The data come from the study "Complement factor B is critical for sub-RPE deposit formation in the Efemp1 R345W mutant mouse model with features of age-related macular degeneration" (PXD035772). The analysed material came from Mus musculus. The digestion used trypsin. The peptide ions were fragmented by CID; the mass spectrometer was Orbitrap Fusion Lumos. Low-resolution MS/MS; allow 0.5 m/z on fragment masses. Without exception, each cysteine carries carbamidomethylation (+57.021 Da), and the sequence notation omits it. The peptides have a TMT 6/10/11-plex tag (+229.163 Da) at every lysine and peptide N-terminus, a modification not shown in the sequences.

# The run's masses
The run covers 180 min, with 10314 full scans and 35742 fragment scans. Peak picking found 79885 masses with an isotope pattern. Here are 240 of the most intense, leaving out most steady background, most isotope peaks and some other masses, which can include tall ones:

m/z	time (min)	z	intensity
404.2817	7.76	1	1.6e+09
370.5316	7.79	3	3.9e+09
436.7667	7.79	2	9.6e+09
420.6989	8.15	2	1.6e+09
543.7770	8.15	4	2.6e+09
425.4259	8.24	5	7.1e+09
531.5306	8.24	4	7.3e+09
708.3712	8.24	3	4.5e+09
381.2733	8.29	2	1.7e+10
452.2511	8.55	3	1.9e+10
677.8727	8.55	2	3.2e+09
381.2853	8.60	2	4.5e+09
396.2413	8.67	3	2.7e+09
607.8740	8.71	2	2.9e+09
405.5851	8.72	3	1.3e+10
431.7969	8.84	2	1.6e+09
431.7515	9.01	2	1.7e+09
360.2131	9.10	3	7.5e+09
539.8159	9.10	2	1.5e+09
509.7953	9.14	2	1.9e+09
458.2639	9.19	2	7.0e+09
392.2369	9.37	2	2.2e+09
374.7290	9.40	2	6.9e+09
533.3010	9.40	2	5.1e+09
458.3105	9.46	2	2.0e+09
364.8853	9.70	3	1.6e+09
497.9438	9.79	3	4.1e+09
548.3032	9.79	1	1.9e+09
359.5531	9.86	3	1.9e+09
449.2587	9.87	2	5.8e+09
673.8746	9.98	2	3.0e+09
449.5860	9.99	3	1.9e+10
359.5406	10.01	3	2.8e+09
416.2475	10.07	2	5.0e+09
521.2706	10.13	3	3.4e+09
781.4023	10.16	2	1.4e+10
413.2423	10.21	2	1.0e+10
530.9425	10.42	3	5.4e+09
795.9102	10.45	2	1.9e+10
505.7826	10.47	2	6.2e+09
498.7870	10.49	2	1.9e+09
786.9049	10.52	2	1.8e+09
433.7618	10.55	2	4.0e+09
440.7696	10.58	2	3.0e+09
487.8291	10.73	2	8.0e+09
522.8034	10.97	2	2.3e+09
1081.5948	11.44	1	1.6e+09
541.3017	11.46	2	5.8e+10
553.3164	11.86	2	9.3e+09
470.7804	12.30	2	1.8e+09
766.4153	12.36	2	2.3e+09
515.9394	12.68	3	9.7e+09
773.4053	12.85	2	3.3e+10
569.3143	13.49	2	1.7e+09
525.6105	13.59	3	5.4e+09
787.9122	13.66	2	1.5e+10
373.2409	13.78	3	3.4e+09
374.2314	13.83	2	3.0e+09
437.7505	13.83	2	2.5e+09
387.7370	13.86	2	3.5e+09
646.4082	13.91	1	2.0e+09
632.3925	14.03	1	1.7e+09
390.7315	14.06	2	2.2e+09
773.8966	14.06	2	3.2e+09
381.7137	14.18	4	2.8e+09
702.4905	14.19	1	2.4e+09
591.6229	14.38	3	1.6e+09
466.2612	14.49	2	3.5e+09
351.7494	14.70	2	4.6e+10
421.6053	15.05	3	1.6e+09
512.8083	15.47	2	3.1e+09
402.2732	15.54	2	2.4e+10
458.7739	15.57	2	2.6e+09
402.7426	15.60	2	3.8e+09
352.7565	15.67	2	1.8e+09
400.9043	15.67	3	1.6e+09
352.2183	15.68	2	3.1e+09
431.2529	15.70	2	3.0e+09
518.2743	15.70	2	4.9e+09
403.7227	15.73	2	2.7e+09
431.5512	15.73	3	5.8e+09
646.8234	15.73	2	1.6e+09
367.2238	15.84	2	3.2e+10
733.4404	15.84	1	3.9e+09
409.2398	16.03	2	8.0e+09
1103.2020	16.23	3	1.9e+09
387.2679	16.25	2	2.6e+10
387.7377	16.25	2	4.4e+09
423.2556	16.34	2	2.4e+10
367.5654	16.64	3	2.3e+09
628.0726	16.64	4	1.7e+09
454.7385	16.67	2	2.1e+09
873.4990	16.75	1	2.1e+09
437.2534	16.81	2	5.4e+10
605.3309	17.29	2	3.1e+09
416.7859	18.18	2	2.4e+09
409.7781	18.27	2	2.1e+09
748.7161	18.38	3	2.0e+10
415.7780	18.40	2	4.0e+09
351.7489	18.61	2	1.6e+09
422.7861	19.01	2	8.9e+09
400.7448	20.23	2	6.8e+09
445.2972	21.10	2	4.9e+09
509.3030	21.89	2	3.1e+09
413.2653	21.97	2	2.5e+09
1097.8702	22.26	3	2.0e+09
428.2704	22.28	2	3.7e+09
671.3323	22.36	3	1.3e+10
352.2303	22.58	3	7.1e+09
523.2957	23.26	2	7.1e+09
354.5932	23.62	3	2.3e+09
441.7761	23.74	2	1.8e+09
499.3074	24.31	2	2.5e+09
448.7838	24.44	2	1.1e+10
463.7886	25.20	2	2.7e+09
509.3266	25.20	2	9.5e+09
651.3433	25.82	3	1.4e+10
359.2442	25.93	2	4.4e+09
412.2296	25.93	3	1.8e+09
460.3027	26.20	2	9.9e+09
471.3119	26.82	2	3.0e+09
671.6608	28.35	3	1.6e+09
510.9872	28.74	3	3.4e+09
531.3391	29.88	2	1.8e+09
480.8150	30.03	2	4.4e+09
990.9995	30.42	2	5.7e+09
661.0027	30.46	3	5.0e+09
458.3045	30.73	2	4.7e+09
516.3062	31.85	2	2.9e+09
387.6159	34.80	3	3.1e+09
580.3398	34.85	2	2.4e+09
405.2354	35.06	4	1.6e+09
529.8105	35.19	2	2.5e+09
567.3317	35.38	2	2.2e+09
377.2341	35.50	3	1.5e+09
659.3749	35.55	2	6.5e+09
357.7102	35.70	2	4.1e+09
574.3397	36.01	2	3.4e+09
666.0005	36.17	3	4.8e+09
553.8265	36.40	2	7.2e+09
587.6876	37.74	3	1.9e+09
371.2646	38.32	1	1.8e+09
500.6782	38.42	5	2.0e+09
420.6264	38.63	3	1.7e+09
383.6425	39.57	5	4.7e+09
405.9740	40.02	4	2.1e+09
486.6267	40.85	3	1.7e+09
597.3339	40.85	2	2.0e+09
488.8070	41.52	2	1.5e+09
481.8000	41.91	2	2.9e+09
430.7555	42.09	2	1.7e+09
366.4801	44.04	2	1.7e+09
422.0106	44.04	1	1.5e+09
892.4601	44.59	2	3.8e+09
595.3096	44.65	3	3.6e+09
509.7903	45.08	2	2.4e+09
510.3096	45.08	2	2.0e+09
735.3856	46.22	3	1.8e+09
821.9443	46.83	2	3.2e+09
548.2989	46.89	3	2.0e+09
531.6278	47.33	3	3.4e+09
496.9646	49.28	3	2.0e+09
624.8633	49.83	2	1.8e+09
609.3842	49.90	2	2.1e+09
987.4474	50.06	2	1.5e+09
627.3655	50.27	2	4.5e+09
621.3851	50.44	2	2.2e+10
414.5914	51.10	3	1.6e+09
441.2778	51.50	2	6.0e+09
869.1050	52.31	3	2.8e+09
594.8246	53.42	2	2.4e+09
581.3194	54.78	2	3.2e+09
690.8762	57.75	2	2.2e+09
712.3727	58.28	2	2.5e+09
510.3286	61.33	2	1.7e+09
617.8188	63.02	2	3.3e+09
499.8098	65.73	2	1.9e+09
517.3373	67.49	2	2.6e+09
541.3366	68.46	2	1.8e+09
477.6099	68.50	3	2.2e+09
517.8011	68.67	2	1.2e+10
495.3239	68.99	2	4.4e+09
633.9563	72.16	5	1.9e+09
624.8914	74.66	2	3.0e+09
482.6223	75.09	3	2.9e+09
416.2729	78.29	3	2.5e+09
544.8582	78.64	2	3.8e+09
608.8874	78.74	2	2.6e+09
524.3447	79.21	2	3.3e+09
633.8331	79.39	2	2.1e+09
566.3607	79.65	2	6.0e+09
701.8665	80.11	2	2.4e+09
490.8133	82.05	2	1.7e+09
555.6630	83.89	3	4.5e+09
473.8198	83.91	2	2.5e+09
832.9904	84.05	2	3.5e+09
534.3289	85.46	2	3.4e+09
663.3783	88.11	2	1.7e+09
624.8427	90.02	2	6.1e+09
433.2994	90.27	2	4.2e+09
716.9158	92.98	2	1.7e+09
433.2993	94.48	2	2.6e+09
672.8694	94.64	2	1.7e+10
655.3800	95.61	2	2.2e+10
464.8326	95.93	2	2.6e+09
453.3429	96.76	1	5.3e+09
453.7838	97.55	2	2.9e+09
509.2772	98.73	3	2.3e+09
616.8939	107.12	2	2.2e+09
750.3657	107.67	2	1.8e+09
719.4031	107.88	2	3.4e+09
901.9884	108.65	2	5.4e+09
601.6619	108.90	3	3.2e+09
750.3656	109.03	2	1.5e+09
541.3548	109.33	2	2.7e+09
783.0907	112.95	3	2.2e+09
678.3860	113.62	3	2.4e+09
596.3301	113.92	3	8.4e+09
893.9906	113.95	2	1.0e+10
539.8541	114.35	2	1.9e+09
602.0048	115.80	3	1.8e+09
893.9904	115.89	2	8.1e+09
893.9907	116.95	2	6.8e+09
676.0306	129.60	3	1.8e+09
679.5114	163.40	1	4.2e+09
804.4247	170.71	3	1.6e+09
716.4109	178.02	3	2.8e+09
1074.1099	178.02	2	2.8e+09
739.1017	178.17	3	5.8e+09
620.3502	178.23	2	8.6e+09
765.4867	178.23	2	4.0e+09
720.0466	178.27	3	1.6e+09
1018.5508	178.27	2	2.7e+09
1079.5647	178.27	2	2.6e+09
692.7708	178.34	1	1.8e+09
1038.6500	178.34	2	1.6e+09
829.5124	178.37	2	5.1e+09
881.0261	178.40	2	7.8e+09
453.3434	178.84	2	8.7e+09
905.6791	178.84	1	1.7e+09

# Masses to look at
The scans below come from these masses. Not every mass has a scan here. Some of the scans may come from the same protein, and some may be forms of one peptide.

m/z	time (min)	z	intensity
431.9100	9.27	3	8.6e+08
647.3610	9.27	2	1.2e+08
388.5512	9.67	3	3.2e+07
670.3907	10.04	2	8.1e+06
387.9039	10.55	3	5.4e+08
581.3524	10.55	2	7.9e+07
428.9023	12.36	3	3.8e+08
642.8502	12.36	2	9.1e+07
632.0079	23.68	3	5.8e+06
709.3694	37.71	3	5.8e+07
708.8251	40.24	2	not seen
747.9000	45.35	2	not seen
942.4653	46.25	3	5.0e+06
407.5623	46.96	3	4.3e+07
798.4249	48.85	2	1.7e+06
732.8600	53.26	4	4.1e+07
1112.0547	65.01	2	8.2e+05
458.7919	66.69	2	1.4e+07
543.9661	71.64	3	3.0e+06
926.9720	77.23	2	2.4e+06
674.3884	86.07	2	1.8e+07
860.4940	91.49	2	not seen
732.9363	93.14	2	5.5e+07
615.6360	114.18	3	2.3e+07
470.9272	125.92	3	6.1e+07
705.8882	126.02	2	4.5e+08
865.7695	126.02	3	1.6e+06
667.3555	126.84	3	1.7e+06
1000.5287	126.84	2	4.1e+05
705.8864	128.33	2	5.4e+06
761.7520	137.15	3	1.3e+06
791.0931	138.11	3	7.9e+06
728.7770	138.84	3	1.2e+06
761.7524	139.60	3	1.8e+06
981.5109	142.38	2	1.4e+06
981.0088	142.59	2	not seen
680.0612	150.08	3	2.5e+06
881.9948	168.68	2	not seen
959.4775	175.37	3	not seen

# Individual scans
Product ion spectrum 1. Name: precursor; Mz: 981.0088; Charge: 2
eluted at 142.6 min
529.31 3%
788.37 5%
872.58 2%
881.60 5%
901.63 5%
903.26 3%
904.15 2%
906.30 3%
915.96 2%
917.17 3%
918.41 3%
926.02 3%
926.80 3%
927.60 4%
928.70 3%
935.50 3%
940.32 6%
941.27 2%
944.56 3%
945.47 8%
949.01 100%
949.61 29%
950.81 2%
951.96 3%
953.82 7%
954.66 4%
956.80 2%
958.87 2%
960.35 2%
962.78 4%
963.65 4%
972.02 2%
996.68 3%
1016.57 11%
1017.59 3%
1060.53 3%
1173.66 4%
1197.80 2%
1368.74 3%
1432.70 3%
Peak identities:
  529.31 b3+
  788.37 b5+
  901.63 b6+
  945.47 y6+
  972.02 p-H2O++
  1016.57 b7+
  1017.59 b7+ isotope
  1060.53 y7+
  1173.66 y8+
  1432.70 y10+
Likeliest peptide: EAVCVIDM[Oxidation]SSFTK
ID confidence: 0.90
Source protein: Pyruvate dehydrogenase phosphatase regulatory subunit, mitochondrial (Pdpr, Q7TSQ8)

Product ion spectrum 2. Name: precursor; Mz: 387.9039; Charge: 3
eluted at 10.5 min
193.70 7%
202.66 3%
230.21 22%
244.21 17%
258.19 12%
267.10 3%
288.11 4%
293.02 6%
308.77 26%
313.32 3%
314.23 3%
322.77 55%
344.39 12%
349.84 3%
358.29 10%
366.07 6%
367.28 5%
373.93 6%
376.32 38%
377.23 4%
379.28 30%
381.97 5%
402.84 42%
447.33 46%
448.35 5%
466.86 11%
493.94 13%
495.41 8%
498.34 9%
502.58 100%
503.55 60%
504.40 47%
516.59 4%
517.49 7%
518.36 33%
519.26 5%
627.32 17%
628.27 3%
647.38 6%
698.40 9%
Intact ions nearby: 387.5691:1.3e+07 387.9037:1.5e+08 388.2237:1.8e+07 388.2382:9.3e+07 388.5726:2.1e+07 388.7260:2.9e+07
Peak identities:
  322.77 b5++
  376.32 y1+
  377.23 y1+ isotope
  402.84 y7++
  447.33 y2+
  448.35 y2+ isotope
  518.36 y3+
  519.26 y3+ isotope
  627.32 b5-NH3+
  628.27 b5-NH3+ isotope
  698.40 b6-NH3+
Likeliest peptide: QATGGAAK
ID confidence: 0.99
Source protein: Spartin (Spart, Q8R1X6)

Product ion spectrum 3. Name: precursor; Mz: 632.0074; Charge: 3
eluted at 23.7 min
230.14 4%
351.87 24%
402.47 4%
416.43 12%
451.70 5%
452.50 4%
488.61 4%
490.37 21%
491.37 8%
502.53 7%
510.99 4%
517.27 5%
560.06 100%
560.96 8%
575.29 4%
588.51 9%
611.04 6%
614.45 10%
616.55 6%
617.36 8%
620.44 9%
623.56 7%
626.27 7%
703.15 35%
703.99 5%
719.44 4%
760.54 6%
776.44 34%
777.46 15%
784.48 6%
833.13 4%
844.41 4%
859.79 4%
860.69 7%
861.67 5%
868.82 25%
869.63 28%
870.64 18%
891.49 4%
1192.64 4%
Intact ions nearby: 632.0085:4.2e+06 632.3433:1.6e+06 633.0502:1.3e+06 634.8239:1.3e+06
Peak identities:
  351.87 b2++
  416.43 b3++
  451.70 b4++
  490.37 y2+
  491.37 y2+ isotope
  502.53 b5++
  560.06 b6++
  626.27 p-H2O+++
  703.15 b10++
  719.44 y5+
  776.44 y6+
  777.46 y6+ isotope
  891.49 y7+
  1192.64 y10+
Likeliest peptide: KDEATDGGGDNK
ID confidence: 0.99
Source protein: Chromodomain-helicase-DNA-binding protein 4 (Chd4, Q6PDQ2)

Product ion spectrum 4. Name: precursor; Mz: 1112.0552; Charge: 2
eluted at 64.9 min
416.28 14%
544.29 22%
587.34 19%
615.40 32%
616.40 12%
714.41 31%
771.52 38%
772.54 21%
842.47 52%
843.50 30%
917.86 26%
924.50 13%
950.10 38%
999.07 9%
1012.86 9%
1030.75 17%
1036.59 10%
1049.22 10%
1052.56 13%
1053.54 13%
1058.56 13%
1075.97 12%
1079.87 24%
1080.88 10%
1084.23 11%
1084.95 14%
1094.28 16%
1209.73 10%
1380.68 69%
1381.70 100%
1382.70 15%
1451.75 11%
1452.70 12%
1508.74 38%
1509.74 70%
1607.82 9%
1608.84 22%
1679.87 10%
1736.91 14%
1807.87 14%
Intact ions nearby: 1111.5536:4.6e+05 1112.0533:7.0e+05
Peak identities:
  416.28 y4+
  544.29 y5+ or b3+
  587.34 a4+
  615.40 b4+
  616.40 b4+ isotope
  771.52 b5+
  772.54 b5+ isotope
  1036.59 b9-NH3+
  1209.73 b10+
  1452.70 y15+
  1608.84 y16+
  1679.87 y17+ or b15+
  1736.91 y18+
  1807.87 b16+
Likeliest peptide: PCGARPGGARDNGSPQPGSR
ID confidence: 0.70
Source protein: Endoplasmic reticulum transmembrane helix translocase (Atp13a1, Q9EPE9), if the peptide is right

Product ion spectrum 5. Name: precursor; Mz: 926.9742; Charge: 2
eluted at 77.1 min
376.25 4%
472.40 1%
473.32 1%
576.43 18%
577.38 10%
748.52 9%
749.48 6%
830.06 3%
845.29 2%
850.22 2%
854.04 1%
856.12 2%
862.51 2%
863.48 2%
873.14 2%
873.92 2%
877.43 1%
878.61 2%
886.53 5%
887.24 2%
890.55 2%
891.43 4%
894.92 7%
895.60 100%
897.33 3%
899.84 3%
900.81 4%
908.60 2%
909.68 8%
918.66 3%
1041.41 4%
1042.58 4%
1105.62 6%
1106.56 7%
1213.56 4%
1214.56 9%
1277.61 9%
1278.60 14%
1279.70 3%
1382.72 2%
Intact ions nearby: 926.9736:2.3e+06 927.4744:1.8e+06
Peak identities:
  376.25 y1+
  576.43 y3+
  748.52 y5+
  863.48 y6+
  1105.62 b8+
  1277.61 b10+
Likeliest peptide: LEGQM[Oxidation]GEDGN[Deamidated]SIK
ID confidence: 0.40
Source protein: Neural cell adhesion molecule 1 (Ncam1, P13595), if the peptide is right

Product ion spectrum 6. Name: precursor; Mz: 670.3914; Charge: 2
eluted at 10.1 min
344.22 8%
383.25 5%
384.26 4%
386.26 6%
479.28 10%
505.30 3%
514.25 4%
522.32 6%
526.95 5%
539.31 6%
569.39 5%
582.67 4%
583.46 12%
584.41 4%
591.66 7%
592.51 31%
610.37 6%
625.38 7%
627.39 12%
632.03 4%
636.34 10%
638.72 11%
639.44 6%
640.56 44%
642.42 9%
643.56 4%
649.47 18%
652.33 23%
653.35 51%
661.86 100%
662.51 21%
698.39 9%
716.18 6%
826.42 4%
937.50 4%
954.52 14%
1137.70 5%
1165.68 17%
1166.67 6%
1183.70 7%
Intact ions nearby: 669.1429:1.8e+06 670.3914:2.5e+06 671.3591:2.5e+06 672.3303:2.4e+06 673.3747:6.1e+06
Peak identities:
  386.26 b1+
  514.25 b2+
  583.46 b8++
  625.38 b3-NH3+
  642.42 b3+
  643.56 b3+ isotope
  661.86 p-H2O++
  698.39 y6+
  826.42 y7+
  937.50 y8-NH3+
  954.52 y8+
  1137.70 a8+
  1165.68 b8+
  1166.67 b8+ isotope
Likeliest peptide: RQQPQQGLR
ID confidence: 0.99
Source protein: Atlastin-2 (Atl2, Q6PA06)

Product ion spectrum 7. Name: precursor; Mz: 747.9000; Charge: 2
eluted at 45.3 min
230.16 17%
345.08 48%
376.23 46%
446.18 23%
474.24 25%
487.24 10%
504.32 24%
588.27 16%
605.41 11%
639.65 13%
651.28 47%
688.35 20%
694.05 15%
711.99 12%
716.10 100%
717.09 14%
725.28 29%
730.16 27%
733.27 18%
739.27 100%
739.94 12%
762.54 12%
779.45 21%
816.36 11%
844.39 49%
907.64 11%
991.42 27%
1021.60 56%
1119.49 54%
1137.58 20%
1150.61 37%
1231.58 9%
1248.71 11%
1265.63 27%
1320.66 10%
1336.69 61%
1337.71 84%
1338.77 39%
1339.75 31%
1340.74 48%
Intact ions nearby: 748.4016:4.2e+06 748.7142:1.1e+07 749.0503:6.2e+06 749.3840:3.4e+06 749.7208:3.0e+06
Peak identities:
  345.08 b1+
  376.23 y1+
  446.18 a2+
  474.24 b2+
  487.24 y2-NH3+
  504.32 y2+
  588.27 b3+
  651.28 y3+
  688.35 a4+
  739.27 p-H2O++
  779.45 y4+
  816.36 a5+
  844.39 b5+
  907.64 y5+
  991.42 b6+
  1021.60 y6+
  1119.49 b7+
  1150.61 y7+
Likeliest peptide: DENQQFQK
ID confidence: 0.99
Source protein: Guanylate-binding protein 7 (Gbp7, Q91Z40)

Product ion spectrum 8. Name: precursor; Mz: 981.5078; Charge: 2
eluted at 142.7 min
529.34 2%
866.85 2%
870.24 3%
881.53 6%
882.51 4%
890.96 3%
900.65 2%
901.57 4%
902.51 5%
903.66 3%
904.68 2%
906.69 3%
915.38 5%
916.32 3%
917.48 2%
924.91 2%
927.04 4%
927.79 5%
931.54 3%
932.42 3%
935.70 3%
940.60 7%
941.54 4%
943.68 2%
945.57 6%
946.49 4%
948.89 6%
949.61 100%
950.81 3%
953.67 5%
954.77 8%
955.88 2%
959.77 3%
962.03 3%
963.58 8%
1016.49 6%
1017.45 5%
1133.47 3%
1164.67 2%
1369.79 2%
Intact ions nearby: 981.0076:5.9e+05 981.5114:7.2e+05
Peak identities: none
Likeliest peptide: unassigned

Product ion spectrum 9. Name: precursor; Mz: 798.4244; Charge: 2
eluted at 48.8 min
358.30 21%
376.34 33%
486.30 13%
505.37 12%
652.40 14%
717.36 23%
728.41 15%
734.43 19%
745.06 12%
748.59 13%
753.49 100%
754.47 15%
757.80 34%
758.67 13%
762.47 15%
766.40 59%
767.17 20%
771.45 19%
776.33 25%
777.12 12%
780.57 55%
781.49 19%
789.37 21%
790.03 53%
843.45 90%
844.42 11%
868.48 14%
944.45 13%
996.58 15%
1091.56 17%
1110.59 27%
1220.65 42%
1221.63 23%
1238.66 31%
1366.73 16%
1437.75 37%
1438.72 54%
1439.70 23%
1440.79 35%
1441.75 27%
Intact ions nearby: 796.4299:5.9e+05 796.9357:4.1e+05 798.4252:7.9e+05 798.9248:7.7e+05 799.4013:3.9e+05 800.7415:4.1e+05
Peak identities:
  358.30 b1+
  376.34 y1+
  486.30 b2+
  505.37 y2+
  652.40 y3+
  728.41 b4+
  753.49 y4+
  754.47 y4+ isotope
  789.37 p-H2O++
  843.45 b5+
  844.42 b5+ isotope
  868.48 y5+
  944.45 b6+
  996.58 y6+
  1091.56 b7+
  1110.59 y7+
  1220.65 b8+
  1238.66 y8+
Likeliest peptide: QQNQDTFEK
ID confidence: 0.99
Source protein: X-linked retinitis pigmentosa GTPase regulator (Rpgr, Q9R0X5)

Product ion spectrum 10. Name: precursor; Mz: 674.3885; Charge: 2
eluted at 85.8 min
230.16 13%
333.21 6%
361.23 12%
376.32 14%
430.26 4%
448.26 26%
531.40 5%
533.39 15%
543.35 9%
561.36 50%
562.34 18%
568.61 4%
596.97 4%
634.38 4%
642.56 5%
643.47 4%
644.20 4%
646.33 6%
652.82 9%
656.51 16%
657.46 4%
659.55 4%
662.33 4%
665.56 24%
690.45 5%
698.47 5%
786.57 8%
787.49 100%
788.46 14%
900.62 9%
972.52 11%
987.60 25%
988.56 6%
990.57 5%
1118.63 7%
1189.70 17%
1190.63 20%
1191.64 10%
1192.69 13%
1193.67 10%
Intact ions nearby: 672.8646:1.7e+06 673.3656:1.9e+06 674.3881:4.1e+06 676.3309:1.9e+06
Peak identities:
  333.21 a1+
  361.23 b1+
  376.32 y1+
  430.26 b2-H2O+
  448.26 b2+
  533.39 a3+
  543.35 b3-H2O+
  561.36 b3+
  562.34 y3+
  665.56 p-H2O++
  690.45 y4+
  786.57 b5+
  787.49 y5+
  788.46 y5+ isotope
  900.62 y6+
  972.52 b7+
  987.60 y7+
  988.56 y7+ isotope
Likeliest peptide: MSLPQGEK
ID confidence: 0.99
Source protein: Glutamine synthetase (Glul, P15105)

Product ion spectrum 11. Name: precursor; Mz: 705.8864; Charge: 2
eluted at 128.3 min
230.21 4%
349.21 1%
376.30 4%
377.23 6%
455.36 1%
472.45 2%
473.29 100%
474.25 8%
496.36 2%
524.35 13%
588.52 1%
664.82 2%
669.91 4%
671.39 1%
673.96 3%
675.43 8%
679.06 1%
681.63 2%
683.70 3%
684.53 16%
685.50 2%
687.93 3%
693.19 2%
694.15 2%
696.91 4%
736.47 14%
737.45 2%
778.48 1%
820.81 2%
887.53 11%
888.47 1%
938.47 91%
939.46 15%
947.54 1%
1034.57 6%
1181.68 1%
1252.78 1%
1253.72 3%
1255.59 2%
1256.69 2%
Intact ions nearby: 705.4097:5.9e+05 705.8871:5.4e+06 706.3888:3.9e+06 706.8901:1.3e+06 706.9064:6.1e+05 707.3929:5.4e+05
Peak identities:
  376.30 y1+
  377.23 b1+
  455.36 y2-H2O+
  473.29 y2+
  474.25 y2+ isotope
  496.36 a2+
  524.35 b2+
  675.43 y4+
  696.91 p-H2O++
  736.47 b4+
  737.45 b4+ isotope
  887.53 y6+
  888.47 y6+ isotope
  938.47 b6+
  939.46 b6+ isotope
  1034.57 y7+
Likeliest peptide: FFPDSDPK
ID confidence: 0.99
Source protein: Recoverin (Rcvrn, P34057)

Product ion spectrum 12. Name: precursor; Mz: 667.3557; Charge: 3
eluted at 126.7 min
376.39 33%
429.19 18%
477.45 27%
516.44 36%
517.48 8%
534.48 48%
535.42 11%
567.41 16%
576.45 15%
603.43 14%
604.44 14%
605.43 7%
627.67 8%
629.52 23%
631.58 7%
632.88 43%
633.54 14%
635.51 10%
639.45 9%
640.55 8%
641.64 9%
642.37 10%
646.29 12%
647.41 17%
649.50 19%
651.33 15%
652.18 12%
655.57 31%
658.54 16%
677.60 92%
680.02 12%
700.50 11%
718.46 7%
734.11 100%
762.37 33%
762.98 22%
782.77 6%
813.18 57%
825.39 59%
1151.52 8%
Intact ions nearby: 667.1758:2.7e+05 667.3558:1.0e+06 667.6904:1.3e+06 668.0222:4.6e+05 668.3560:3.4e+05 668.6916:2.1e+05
Peak identities:
  376.39 y1+
  477.45 y2+
  534.48 y3+
  535.42 y3+ isotope
  576.45 b8-H2O++
  629.52 y4-H2O+
  632.88 b9-H2O++
  647.41 y4+
  677.60 b10++
  700.50 y5-H2O+
  718.46 y5+
  734.11 b11++
  762.37 b12++
  813.18 b13++
  1151.52 b8-H2O+
Likeliest peptide: SFNQDCTSLAIGTK
ID confidence: 0.90
Source protein: WD repeat domain phosphoinositide-interacting protein 1 (Wipi1, Q8R3E3)

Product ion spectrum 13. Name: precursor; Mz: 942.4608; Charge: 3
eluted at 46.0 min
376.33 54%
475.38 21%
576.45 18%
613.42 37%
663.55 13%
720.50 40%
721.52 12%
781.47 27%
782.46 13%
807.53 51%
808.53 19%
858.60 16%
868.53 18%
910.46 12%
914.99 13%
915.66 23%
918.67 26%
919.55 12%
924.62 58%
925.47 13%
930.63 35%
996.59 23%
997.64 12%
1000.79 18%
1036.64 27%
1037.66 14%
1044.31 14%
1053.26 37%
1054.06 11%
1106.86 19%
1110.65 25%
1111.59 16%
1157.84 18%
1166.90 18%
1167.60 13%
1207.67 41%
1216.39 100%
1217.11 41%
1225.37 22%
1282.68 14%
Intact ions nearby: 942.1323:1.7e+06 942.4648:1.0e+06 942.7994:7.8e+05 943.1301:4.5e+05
Peak identities:
  376.33 y1+
  475.38 y2+
  576.45 y3+
  613.42 b4+
  663.55 y4+
  720.50 y5+
  721.52 y5+ isotope
  781.47 b6+
  782.46 b6+ isotope
  807.53 y6+
  808.53 y6+ isotope
  868.53 b7+
  915.66 y16++
  996.59 b9+
  997.64 b9+ isotope
  1036.64 y8+
  1037.66 y8+ isotope
  1053.26 b20++
  1157.84 y22++
Likeliest peptide: APNTPASGAN[Deamidated]GDGSM[Oxidation]SQTQSGSTVK
ID confidence: 0.35
Close rivals: APNTPASGANGDGSM[Oxidation]SQ[Deamidated]TQSGSTVK (prob. 0.25); APNTPASGANGDGSM[Oxidation]SQTQ[Deamidated]SGSTVK (prob. 0.20); APNTPASGANGDGSM[Oxidation]SQTQSGSTVK via the M+1 peak (prob. 0.15)
Source protein: Protease 1 (P15636, Achromobacter lyticus), a common contaminant

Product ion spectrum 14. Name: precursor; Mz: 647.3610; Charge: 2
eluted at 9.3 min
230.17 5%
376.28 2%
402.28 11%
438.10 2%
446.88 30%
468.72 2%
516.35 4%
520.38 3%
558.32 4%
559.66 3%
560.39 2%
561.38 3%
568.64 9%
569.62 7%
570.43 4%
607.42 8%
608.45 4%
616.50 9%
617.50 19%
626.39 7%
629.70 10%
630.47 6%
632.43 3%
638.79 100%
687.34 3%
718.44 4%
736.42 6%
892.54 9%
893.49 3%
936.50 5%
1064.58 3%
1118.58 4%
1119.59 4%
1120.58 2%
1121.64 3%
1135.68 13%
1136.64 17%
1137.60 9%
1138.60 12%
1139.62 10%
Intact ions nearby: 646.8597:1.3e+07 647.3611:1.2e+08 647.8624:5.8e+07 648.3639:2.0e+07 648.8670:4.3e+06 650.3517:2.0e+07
Peak identities:
  376.28 y1+
  402.28 b2+
  446.88 y6++
  520.38 y3+
  558.32 b3+
  607.42 y4+
  638.79 p-H2O++
  687.34 b4+
  718.44 y5-H2O+
  736.42 y5+
  892.54 y6+
  893.49 y6+ isotope
Likeliest peptide: GDRESSGK
ID confidence: 0.99
Source protein: Transmembrane emp24 domain-containing protein 2 (Tmed2, Q9R0Q3)

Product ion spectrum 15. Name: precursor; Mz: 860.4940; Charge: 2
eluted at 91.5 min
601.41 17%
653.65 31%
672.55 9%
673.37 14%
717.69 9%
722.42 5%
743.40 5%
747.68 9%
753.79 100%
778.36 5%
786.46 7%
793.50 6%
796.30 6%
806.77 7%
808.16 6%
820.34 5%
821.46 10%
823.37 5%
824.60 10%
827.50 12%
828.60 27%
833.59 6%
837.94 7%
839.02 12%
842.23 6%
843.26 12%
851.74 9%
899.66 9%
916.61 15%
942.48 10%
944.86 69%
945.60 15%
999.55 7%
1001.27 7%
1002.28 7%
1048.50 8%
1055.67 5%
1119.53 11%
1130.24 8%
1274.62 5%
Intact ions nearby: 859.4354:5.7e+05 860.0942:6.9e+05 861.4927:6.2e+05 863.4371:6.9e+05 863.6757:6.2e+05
Peak identities:
  601.41 y3+
  672.55 y4+
  717.69 y11++
  722.42 b5+
  786.46 y5+
  793.50 a6+
  821.46 b6+
  851.74 p-H2O++
  899.66 y6+
  916.61 b7-H2O+
  1048.50 b8+
  1055.67 y8+
  1119.53 b9+
Likeliest peptide: GYNTGVINAPQK
ID confidence: 0.99
Source protein: Solute carrier family 2, facilitated glucose transporter member 1 (Slc2a1, P17809)

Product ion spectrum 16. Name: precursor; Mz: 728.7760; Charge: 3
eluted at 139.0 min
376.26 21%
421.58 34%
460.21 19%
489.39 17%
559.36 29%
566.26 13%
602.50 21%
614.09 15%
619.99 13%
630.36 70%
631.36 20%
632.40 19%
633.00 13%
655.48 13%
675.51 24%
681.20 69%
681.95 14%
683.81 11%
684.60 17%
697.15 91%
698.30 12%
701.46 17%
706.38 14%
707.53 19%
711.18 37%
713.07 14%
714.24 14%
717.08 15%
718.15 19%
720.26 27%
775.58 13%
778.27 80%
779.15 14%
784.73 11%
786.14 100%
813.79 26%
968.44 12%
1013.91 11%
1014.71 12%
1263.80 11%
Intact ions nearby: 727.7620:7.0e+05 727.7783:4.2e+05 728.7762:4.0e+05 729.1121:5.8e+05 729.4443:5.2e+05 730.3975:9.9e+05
Peak identities:
  376.26 y1+
  421.58 y5++
  460.21 b2+
  559.36 b3+
  630.36 b4+
  631.36 b4+ isotope
  681.20 y10++
  713.07 b12-H2O++
  778.27 y12++
  813.79 y13++
  1263.80 y9+
Likeliest peptide: TEVAPPPPPVEVPIRK
ID confidence: 0.80
Source protein: Chromodomain-helicase-DNA-binding protein 4 (Chd4, Q6PDQ2), if the peptide is right

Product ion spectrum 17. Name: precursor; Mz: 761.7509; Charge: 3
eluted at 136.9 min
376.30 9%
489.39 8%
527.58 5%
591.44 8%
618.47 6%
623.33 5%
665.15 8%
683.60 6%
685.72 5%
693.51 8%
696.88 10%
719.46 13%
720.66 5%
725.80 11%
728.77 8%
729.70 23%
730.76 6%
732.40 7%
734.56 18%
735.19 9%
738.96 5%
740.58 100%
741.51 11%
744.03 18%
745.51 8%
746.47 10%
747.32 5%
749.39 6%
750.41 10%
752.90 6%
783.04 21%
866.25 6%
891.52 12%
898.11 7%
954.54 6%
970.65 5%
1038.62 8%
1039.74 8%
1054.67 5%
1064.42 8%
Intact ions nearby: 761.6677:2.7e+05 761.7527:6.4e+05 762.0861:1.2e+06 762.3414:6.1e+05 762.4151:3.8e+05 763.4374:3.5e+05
Peak identities:
  376.30 y1+
  489.39 y2+
  618.47 y3+
  623.33 b8++
  696.88 b9++
  719.46 y4+
  725.80 b10++
  783.04 b11++
  891.52 y6+
  898.11 b13++
  954.54 b14++
  970.65 b6+
  1038.62 y7+
Likeliest peptide: REIQTIM[Oxidation]QFGDTEIK
ID confidence: 0.99
Source protein: Heat shock 70 kDa protein 12A (Hspa12a, Q8K0U4)

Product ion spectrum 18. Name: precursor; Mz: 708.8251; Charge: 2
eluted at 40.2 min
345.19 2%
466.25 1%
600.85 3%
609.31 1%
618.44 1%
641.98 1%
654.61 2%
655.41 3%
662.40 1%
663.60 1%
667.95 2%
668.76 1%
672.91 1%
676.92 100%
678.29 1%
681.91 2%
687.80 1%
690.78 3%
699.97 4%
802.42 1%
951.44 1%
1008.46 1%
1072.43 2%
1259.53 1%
Peak identities:
  345.19 b1+
  466.25 y3+
  662.40 b4+
  699.97 p-H2O++
  951.44 b6+
Likeliest peptide: DGLM[Oxidation]CEQYR
ID confidence: 0.75
Close rivals: DQMSMEGFSR (prob. 0.05)
More than one peptide fits the precursor and some of the fragments.
Source protein: Exocyst complex component 3 (Exoc3, Q6KAR6), if the peptide is right

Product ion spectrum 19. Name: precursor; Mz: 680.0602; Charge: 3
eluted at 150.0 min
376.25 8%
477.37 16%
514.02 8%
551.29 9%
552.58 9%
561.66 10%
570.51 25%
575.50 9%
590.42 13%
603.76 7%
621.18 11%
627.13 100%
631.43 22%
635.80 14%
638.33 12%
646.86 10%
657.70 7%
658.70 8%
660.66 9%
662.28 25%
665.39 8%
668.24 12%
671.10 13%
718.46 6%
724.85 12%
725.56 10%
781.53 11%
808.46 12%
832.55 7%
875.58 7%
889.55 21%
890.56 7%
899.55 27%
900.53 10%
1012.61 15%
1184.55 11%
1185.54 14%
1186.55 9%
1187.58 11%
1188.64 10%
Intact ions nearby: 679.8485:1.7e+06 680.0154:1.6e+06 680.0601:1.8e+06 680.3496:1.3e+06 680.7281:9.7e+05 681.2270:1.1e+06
Peak identities:
  376.25 y1+
  477.37 y2+
  514.02 y7++
  570.51 y8++
  575.50 b8++
  590.42 y3+
  603.76 b9++
  718.46 y4+
  724.85 b11++ or y11-H2O++
  781.53 b12++
  832.55 y5+
  889.55 y6+
  890.56 y6+ isotope
  899.55 b6+
  900.53 b6+ isotope
  1012.61 b7+
Likeliest peptide: NLDVLDLHGNQITK
ID confidence: 0.99
Source protein: Leucine-rich repeat-containing protein 49 (Lrrc49, Q91YK0)

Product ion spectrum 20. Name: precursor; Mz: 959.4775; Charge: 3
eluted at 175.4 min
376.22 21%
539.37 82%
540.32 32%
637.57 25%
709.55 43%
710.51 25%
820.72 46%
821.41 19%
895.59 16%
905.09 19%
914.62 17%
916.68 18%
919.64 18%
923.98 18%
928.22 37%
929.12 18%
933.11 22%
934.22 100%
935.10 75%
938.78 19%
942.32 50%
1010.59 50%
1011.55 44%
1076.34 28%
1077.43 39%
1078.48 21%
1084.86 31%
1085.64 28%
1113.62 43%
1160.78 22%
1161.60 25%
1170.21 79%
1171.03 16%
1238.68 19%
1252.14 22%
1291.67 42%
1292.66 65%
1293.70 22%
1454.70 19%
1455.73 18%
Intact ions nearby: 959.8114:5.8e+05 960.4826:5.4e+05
Peak identities:
  376.22 y1+
  539.37 y2+
  540.32 y2+ isotope
  709.55 y4+
  710.51 y4+ isotope
  820.72 b13++
  895.59 y6+
  934.22 b15++
  1010.59 y7+
  1077.43 b8+
  1078.48 b8+ isotope
  1084.86 b18++
  1160.78 b20-H2O++
  1161.60 b9-NH3+
  1291.67 b10+
  1454.70 b11+
  1455.73 b11+ isotope
Likeliest peptide: NDDDSSTLTIYNANIDDAGIYK
ID confidence: 0.90
Source protein: Neural cell adhesion molecule 1 (Ncam1, P13595)

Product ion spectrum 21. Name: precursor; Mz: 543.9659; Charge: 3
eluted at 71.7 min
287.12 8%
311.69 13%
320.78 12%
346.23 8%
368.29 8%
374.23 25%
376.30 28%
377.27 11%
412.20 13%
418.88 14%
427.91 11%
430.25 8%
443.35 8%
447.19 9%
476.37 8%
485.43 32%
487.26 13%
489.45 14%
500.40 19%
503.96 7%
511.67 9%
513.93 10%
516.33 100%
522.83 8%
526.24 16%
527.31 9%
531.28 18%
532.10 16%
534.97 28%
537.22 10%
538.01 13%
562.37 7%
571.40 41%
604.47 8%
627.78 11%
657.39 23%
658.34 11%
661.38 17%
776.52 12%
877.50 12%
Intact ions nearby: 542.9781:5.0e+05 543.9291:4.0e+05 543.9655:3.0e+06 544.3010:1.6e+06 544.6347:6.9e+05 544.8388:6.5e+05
Peak identities:
  320.78 b4++
  368.29 b5-H2O++
  376.30 y1+
  418.88 b6-H2O++
  427.91 b6++
  430.25 y6-H2O++
  476.37 b7-H2O++
  485.43 b7++
  489.45 y2+
  513.93 b8++
  538.01 p-H2O+++
  562.37 b9-H2O++
  571.40 b9++
  604.47 y3+
  627.78 b10++
  661.38 y4+
  776.52 y5+
  877.50 y6+
Likeliest peptide: DAHSLTDGDIK
ID confidence: 0.99
Source protein: Glutamate rich 1 (Erich1, E9PY43)

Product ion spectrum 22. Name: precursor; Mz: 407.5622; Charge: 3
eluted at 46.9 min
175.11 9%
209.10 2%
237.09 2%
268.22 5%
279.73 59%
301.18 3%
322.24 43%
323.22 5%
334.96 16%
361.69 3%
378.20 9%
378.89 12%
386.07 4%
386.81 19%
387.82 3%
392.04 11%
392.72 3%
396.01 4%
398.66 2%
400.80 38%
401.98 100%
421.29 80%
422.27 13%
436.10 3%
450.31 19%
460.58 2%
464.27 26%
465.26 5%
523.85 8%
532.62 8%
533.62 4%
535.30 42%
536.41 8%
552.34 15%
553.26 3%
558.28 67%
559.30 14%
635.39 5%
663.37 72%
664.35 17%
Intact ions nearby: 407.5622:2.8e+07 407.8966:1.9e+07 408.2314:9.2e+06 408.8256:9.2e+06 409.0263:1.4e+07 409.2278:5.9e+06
Peak identities:
  175.11 y1+
  279.73 y4++
  301.18 b1+
  322.24 y2+
  400.80 b5++
  421.29 y3+
  422.27 y3+ isotope
  450.31 b6++
  464.27 b2+
  465.26 b2+ isotope
  523.85 b7++
  535.30 b3+
  536.41 b3+ isotope
  558.28 y4+
  559.30 y4+ isotope
  663.37 b4+
  664.35 b4+ isotope
Likeliest peptide: AYAQHVFR
ID confidence: 0.99
Source protein: Recoverin (Rcvrn, P34057)

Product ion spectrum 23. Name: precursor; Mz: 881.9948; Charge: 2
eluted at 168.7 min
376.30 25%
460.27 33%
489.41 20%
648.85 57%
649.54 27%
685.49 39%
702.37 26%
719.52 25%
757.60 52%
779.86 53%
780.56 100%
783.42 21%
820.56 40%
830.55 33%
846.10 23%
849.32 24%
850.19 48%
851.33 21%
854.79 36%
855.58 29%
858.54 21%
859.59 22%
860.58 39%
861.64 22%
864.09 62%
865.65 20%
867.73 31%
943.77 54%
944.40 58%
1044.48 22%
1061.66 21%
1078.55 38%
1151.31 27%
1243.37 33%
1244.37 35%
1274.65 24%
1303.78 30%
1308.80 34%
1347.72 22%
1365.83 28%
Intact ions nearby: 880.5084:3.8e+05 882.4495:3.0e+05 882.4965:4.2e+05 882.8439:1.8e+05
Peak identities:
  376.30 y1+
  460.27 b2+
  489.41 y2+
  702.37 b4+
  719.52 y4+
  820.56 y5+
  830.55 b5+
  1044.48 b7+
  1061.66 y7+
  1274.65 b9+
  1303.78 y9+
Likeliest peptide: DDLEQLTTEIK
ID confidence: 0.99
Source protein: Syntaxin-3 (Stx3, Q64704)

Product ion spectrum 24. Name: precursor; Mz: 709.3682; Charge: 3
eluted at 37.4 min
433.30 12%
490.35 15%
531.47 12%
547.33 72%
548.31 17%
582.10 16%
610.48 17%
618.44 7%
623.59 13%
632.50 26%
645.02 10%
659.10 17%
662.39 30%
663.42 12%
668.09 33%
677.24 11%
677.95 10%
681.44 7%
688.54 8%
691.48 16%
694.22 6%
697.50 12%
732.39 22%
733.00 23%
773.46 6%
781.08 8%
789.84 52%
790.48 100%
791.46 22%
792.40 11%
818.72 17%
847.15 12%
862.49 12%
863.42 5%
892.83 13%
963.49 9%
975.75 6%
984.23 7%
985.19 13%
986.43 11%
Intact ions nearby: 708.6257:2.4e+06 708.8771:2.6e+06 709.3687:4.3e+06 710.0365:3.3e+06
Peak identities: none
Likeliest peptide: unidentified

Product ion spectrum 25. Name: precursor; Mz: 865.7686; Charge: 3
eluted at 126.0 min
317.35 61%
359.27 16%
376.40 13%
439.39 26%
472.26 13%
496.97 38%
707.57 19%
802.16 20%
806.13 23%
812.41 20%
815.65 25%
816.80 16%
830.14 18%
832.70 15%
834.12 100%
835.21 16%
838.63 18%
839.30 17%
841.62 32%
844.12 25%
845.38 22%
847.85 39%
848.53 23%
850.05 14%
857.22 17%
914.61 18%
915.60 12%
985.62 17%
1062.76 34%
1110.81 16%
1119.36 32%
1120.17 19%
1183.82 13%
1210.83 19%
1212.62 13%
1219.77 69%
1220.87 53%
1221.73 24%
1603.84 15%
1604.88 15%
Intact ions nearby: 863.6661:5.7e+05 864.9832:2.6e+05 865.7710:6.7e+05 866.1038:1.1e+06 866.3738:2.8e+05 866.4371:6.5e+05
Peak identities:
  317.35 y3++
  359.27 b1+ or y1-NH3+
  376.40 y1+
  439.39 y5++
  472.26 b2+
  496.97 y6++
  806.13 y11++
  815.65 b5+
  816.80 b5+ isotope
  841.62 y12++
  914.61 b6+
  915.60 b6+ isotope
  985.62 b7+
  1062.76 y16++
  1110.81 b17++
  1119.36 y17++
  1603.84 b12+
  1604.88 b12+ isotope
Likeliest peptide: EISQQVASWTEDDEDTRK
ID confidence: 0.99
Source protein: Peroxisomal N(1)-acetyl-spermine/spermidine oxidase (Paox, Q8C0L6)

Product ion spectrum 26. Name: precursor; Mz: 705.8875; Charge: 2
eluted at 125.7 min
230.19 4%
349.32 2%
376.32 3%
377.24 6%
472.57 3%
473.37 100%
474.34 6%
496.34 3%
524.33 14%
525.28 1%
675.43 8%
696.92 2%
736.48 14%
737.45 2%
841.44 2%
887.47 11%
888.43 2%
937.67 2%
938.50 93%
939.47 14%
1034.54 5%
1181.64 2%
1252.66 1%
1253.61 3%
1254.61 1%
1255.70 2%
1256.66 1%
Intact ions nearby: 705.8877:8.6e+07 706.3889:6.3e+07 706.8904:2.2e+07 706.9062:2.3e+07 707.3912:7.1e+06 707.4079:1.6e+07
The same precursor as scan 11, but 3 min earlier. The peaks in common include scan 11's b2+, b4+, b6+, y1+, y2+, y4+, y6+ and y7+.
Peak identities:
  349.32 a1+
  376.32 y1+
  377.24 b1+
  473.37 y2+
  474.34 y2+ isotope
  496.34 a2+
  524.33 b2+
  525.28 b2+ isotope
  675.43 y4+
  736.48 b4+
  737.45 b4+ isotope
  887.47 y6+
  888.43 y6+ isotope
  938.50 b6+
  939.47 b6+ isotope
  1034.54 y7+
Likeliest peptide: FFPDSDPK
ID confidence: 0.99
Source protein: Recoverin (Rcvrn, P34057)

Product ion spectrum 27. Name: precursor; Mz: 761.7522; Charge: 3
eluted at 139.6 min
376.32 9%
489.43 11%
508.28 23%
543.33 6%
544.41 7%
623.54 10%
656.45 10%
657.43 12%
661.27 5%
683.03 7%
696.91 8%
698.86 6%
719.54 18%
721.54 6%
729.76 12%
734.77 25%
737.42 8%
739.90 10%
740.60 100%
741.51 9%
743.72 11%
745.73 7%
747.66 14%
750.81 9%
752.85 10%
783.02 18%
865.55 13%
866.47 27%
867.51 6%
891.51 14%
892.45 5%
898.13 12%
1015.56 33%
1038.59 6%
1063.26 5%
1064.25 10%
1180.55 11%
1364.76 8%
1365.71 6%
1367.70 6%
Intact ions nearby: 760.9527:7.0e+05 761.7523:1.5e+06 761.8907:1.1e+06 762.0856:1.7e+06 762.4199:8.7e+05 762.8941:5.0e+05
The same precursor as scan 17, but 3 min later. The peaks in common include scan 17's b9++, b11++, b13++, y1+, y2+, y4+, y6+ and y7+.
Peak identities:
  376.32 y1+
  489.43 y2+
  623.54 b8++
  657.43 y9++
  696.91 b9++
  719.54 y4+
  783.02 b11++
  891.51 y6+
  892.45 y6+ isotope
  898.13 b13++
  1038.59 y7+
Likeliest peptide: REIQTIM[Oxidation]QFGDTEIK
ID confidence: 0.90
Source protein: Heat shock 70 kDa protein 12A (Hspa12a, Q8K0U4)

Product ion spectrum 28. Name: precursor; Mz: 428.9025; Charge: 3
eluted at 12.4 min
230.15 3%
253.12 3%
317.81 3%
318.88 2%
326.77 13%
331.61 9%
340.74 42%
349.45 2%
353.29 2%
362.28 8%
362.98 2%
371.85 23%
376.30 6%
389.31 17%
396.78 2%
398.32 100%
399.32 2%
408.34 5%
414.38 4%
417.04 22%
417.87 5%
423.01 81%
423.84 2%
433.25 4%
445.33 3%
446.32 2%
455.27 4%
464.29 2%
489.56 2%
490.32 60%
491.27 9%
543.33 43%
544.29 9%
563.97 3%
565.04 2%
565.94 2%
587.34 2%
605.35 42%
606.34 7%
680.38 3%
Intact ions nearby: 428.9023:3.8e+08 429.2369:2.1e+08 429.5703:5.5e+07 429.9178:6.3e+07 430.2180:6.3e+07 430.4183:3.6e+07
Peak identities:
  331.61 b4-H2O++
  340.74 b4++
  371.85 y5++
  376.30 y1+
  389.31 b5-H2O++
  398.32 b5++
  423.01 p-H2O+++
  433.25 y2+
  455.27 b7++
  490.32 y3+
  491.27 y3+ isotope
  543.33 b3+
  544.29 b3+ isotope
  587.34 y4-H2O+
  605.35 y4+
  606.34 y4+ isotope
  680.38 b4+
Likeliest peptide: TPN[Deamidated]HDGGK
ID confidence: 0.95
Source protein: Neural cell adhesion molecule 1 (Ncam1, P13595)

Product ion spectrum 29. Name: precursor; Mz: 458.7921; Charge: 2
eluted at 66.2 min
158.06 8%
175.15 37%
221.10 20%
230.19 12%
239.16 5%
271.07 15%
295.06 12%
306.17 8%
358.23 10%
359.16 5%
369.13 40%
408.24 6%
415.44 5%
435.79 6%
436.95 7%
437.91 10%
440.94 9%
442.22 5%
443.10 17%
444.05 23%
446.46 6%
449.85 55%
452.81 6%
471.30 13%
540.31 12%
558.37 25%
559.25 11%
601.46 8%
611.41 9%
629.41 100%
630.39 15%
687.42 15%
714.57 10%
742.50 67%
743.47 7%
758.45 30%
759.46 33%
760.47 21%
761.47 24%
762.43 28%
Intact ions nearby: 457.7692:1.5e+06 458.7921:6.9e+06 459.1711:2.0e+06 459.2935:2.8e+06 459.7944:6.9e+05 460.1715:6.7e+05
Peak identities:
  158.06 y1-NH3+
  175.15 y1+
  358.23 b2+
  446.46 y4+
  449.85 p-H2O++
  471.30 b3+
  540.31 b4-H2O+
  558.37 b4+
  559.25 b4+ isotope
  611.41 b5-H2O+
  629.41 b5+
  630.39 y6+
  742.50 b6+
  743.47 b6+ isotope
Likeliest peptide: GALSALR
ID confidence: 0.99
Source protein: Hepatocyte growth factor-regulated tyrosine kinase substrate (Hgs, Q99LI8)

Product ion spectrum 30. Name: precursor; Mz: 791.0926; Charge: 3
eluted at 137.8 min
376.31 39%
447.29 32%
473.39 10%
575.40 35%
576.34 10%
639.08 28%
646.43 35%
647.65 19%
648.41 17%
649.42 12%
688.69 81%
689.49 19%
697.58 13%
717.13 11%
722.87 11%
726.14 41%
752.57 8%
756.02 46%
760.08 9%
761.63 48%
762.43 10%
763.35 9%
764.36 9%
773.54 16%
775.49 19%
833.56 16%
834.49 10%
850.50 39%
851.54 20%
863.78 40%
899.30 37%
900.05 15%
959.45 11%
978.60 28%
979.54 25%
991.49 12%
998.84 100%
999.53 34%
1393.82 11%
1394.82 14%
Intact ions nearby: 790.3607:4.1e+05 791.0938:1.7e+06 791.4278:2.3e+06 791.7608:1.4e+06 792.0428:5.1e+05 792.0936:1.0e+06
Peak identities:
  376.31 y1+
  447.29 y2+
  575.40 y3+
  576.34 y3+ isotope
  639.08 b11-H2O++ or y11-NH3++
  646.43 y4+
  688.69 b12-H2O++
  697.58 b12++
  717.13 b13-H2O++
  726.14 b13++
  752.57 b14-H2O++
  761.63 b14++
  775.49 y5-H2O+
  833.56 b6+
  834.49 b6+ isotope
  850.50 y6+
  863.78 b16++
  899.30 b17++
  978.60 y8+
  991.49 b8+
  998.84 b19++
  1393.82 b12+
Likeliest peptide: AVVNGYSASDTVGAGFAQAK
ID confidence: 0.99
Source protein: Heat shock 70 kDa protein 12A (Hspa12a, Q8K0U4)

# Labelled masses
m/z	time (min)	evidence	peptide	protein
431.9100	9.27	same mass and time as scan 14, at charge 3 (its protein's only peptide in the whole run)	GDRESSGK	Tmed2 (rests on one peptide)
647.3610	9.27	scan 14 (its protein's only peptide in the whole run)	GDRESSGK	Tmed2 (rests on one peptide)
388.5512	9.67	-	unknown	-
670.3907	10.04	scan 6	RQQPQQGLR	Atl2
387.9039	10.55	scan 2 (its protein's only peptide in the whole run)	QATGGAAK	Spart (rests on one peptide)
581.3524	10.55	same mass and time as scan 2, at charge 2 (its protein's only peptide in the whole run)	QATGGAAK	Spart (rests on one peptide)
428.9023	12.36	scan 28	TPN[Deamidated]HDGGK	Ncam1
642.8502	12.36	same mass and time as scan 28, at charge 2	TPN[Deamidated]HDGGK	Ncam1
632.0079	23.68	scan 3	KDEATDGGGDNK	Chd4
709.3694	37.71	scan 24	unknown	-
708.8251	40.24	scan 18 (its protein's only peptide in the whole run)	DGLM[Oxidation]CEQYR (uncertain)	Exoc3, if the peptide is right (rests on one peptide)
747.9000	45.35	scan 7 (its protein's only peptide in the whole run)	DENQQFQK	Gbp7 (rests on one peptide)
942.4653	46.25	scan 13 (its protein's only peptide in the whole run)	APNTPASGAN[Deamidated]GDGSM[Oxidation]SQTQSGSTVK (modification uncertain)	Protease 1 (P15636) of Achromobacter lyticus, a contaminant (rests on one peptide)
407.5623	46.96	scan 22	AYAQHVFR	Rcvrn
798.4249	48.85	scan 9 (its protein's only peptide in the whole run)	QQNQDTFEK	Rpgr (rests on one peptide)
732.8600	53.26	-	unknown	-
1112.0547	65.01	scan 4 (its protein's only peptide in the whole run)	PCGARPGGARDNGSPQPGSR (uncertain)	Atp13a1, if the peptide is right (rests on one peptide)
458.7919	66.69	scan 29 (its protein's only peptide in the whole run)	GALSALR	Hgs (rests on one peptide)
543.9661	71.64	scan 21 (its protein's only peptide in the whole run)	DAHSLTDGDIK	Erich1 (rests on one peptide)
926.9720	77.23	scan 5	LEGQM[Oxidation]GEDGN[Deamidated]SIK (only a guess)	Ncam1, if the peptide is right
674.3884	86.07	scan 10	MSLPQGEK	Glul
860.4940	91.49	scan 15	GYNTGVINAPQK	Slc2a1
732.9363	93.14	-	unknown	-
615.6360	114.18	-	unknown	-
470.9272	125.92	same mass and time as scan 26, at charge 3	FFPDSDPK	Rcvrn
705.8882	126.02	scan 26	FFPDSDPK	Rcvrn
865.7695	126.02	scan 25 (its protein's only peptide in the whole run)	EISQQVASWTEDDEDTRK	Paox (rests on one peptide)
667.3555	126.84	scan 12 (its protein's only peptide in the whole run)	SFNQDCTSLAIGTK	Wipi1 (rests on one peptide)
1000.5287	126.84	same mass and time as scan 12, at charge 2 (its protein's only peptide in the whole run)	SFNQDCTSLAIGTK	Wipi1 (rests on one peptide)
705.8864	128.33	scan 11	FFPDSDPK	Rcvrn
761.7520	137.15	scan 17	REIQTIM[Oxidation]QFGDTEIK	Hspa12a
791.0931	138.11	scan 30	AVVNGYSASDTVGAGFAQAK	Hspa12a
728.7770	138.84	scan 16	TEVAPPPPPVEVPIRK (uncertain)	Chd4, if the peptide is right
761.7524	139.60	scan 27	REIQTIM[Oxidation]QFGDTEIK	Hspa12a
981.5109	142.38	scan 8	unknown	-
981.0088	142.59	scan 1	EAVCVIDM[Oxidation]SSFTK	Pdpr
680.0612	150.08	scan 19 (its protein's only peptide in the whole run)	NLDVLDLHGNQITK	Lrrc49 (rests on one peptide)
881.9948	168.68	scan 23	DDLEQLTTEIK	Stx3
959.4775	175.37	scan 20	NDDDSSTLTIYNANIDDAGIYK	Ncam1

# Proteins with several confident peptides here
- Scans 11, 22 and 26: 2 peptides of Recoverin (Rcvrn, P34057). These scans cover residues 56-71 of its 202 residues.
- Scans 17, 27 and 30: 2 peptides of Heat shock 70 kDa protein 12A (Hspa12a, Q8K0U4). These scans cover residues 261-280 and 640-654 of its 675 residues.
- Scans 20 and 28: 2 peptides of Neural cell adhesion molecule 1 (Ncam1, P13595). These scans cover residues 74-95 and 788-795 of its 1115 residues. Scan 5 may belong here too.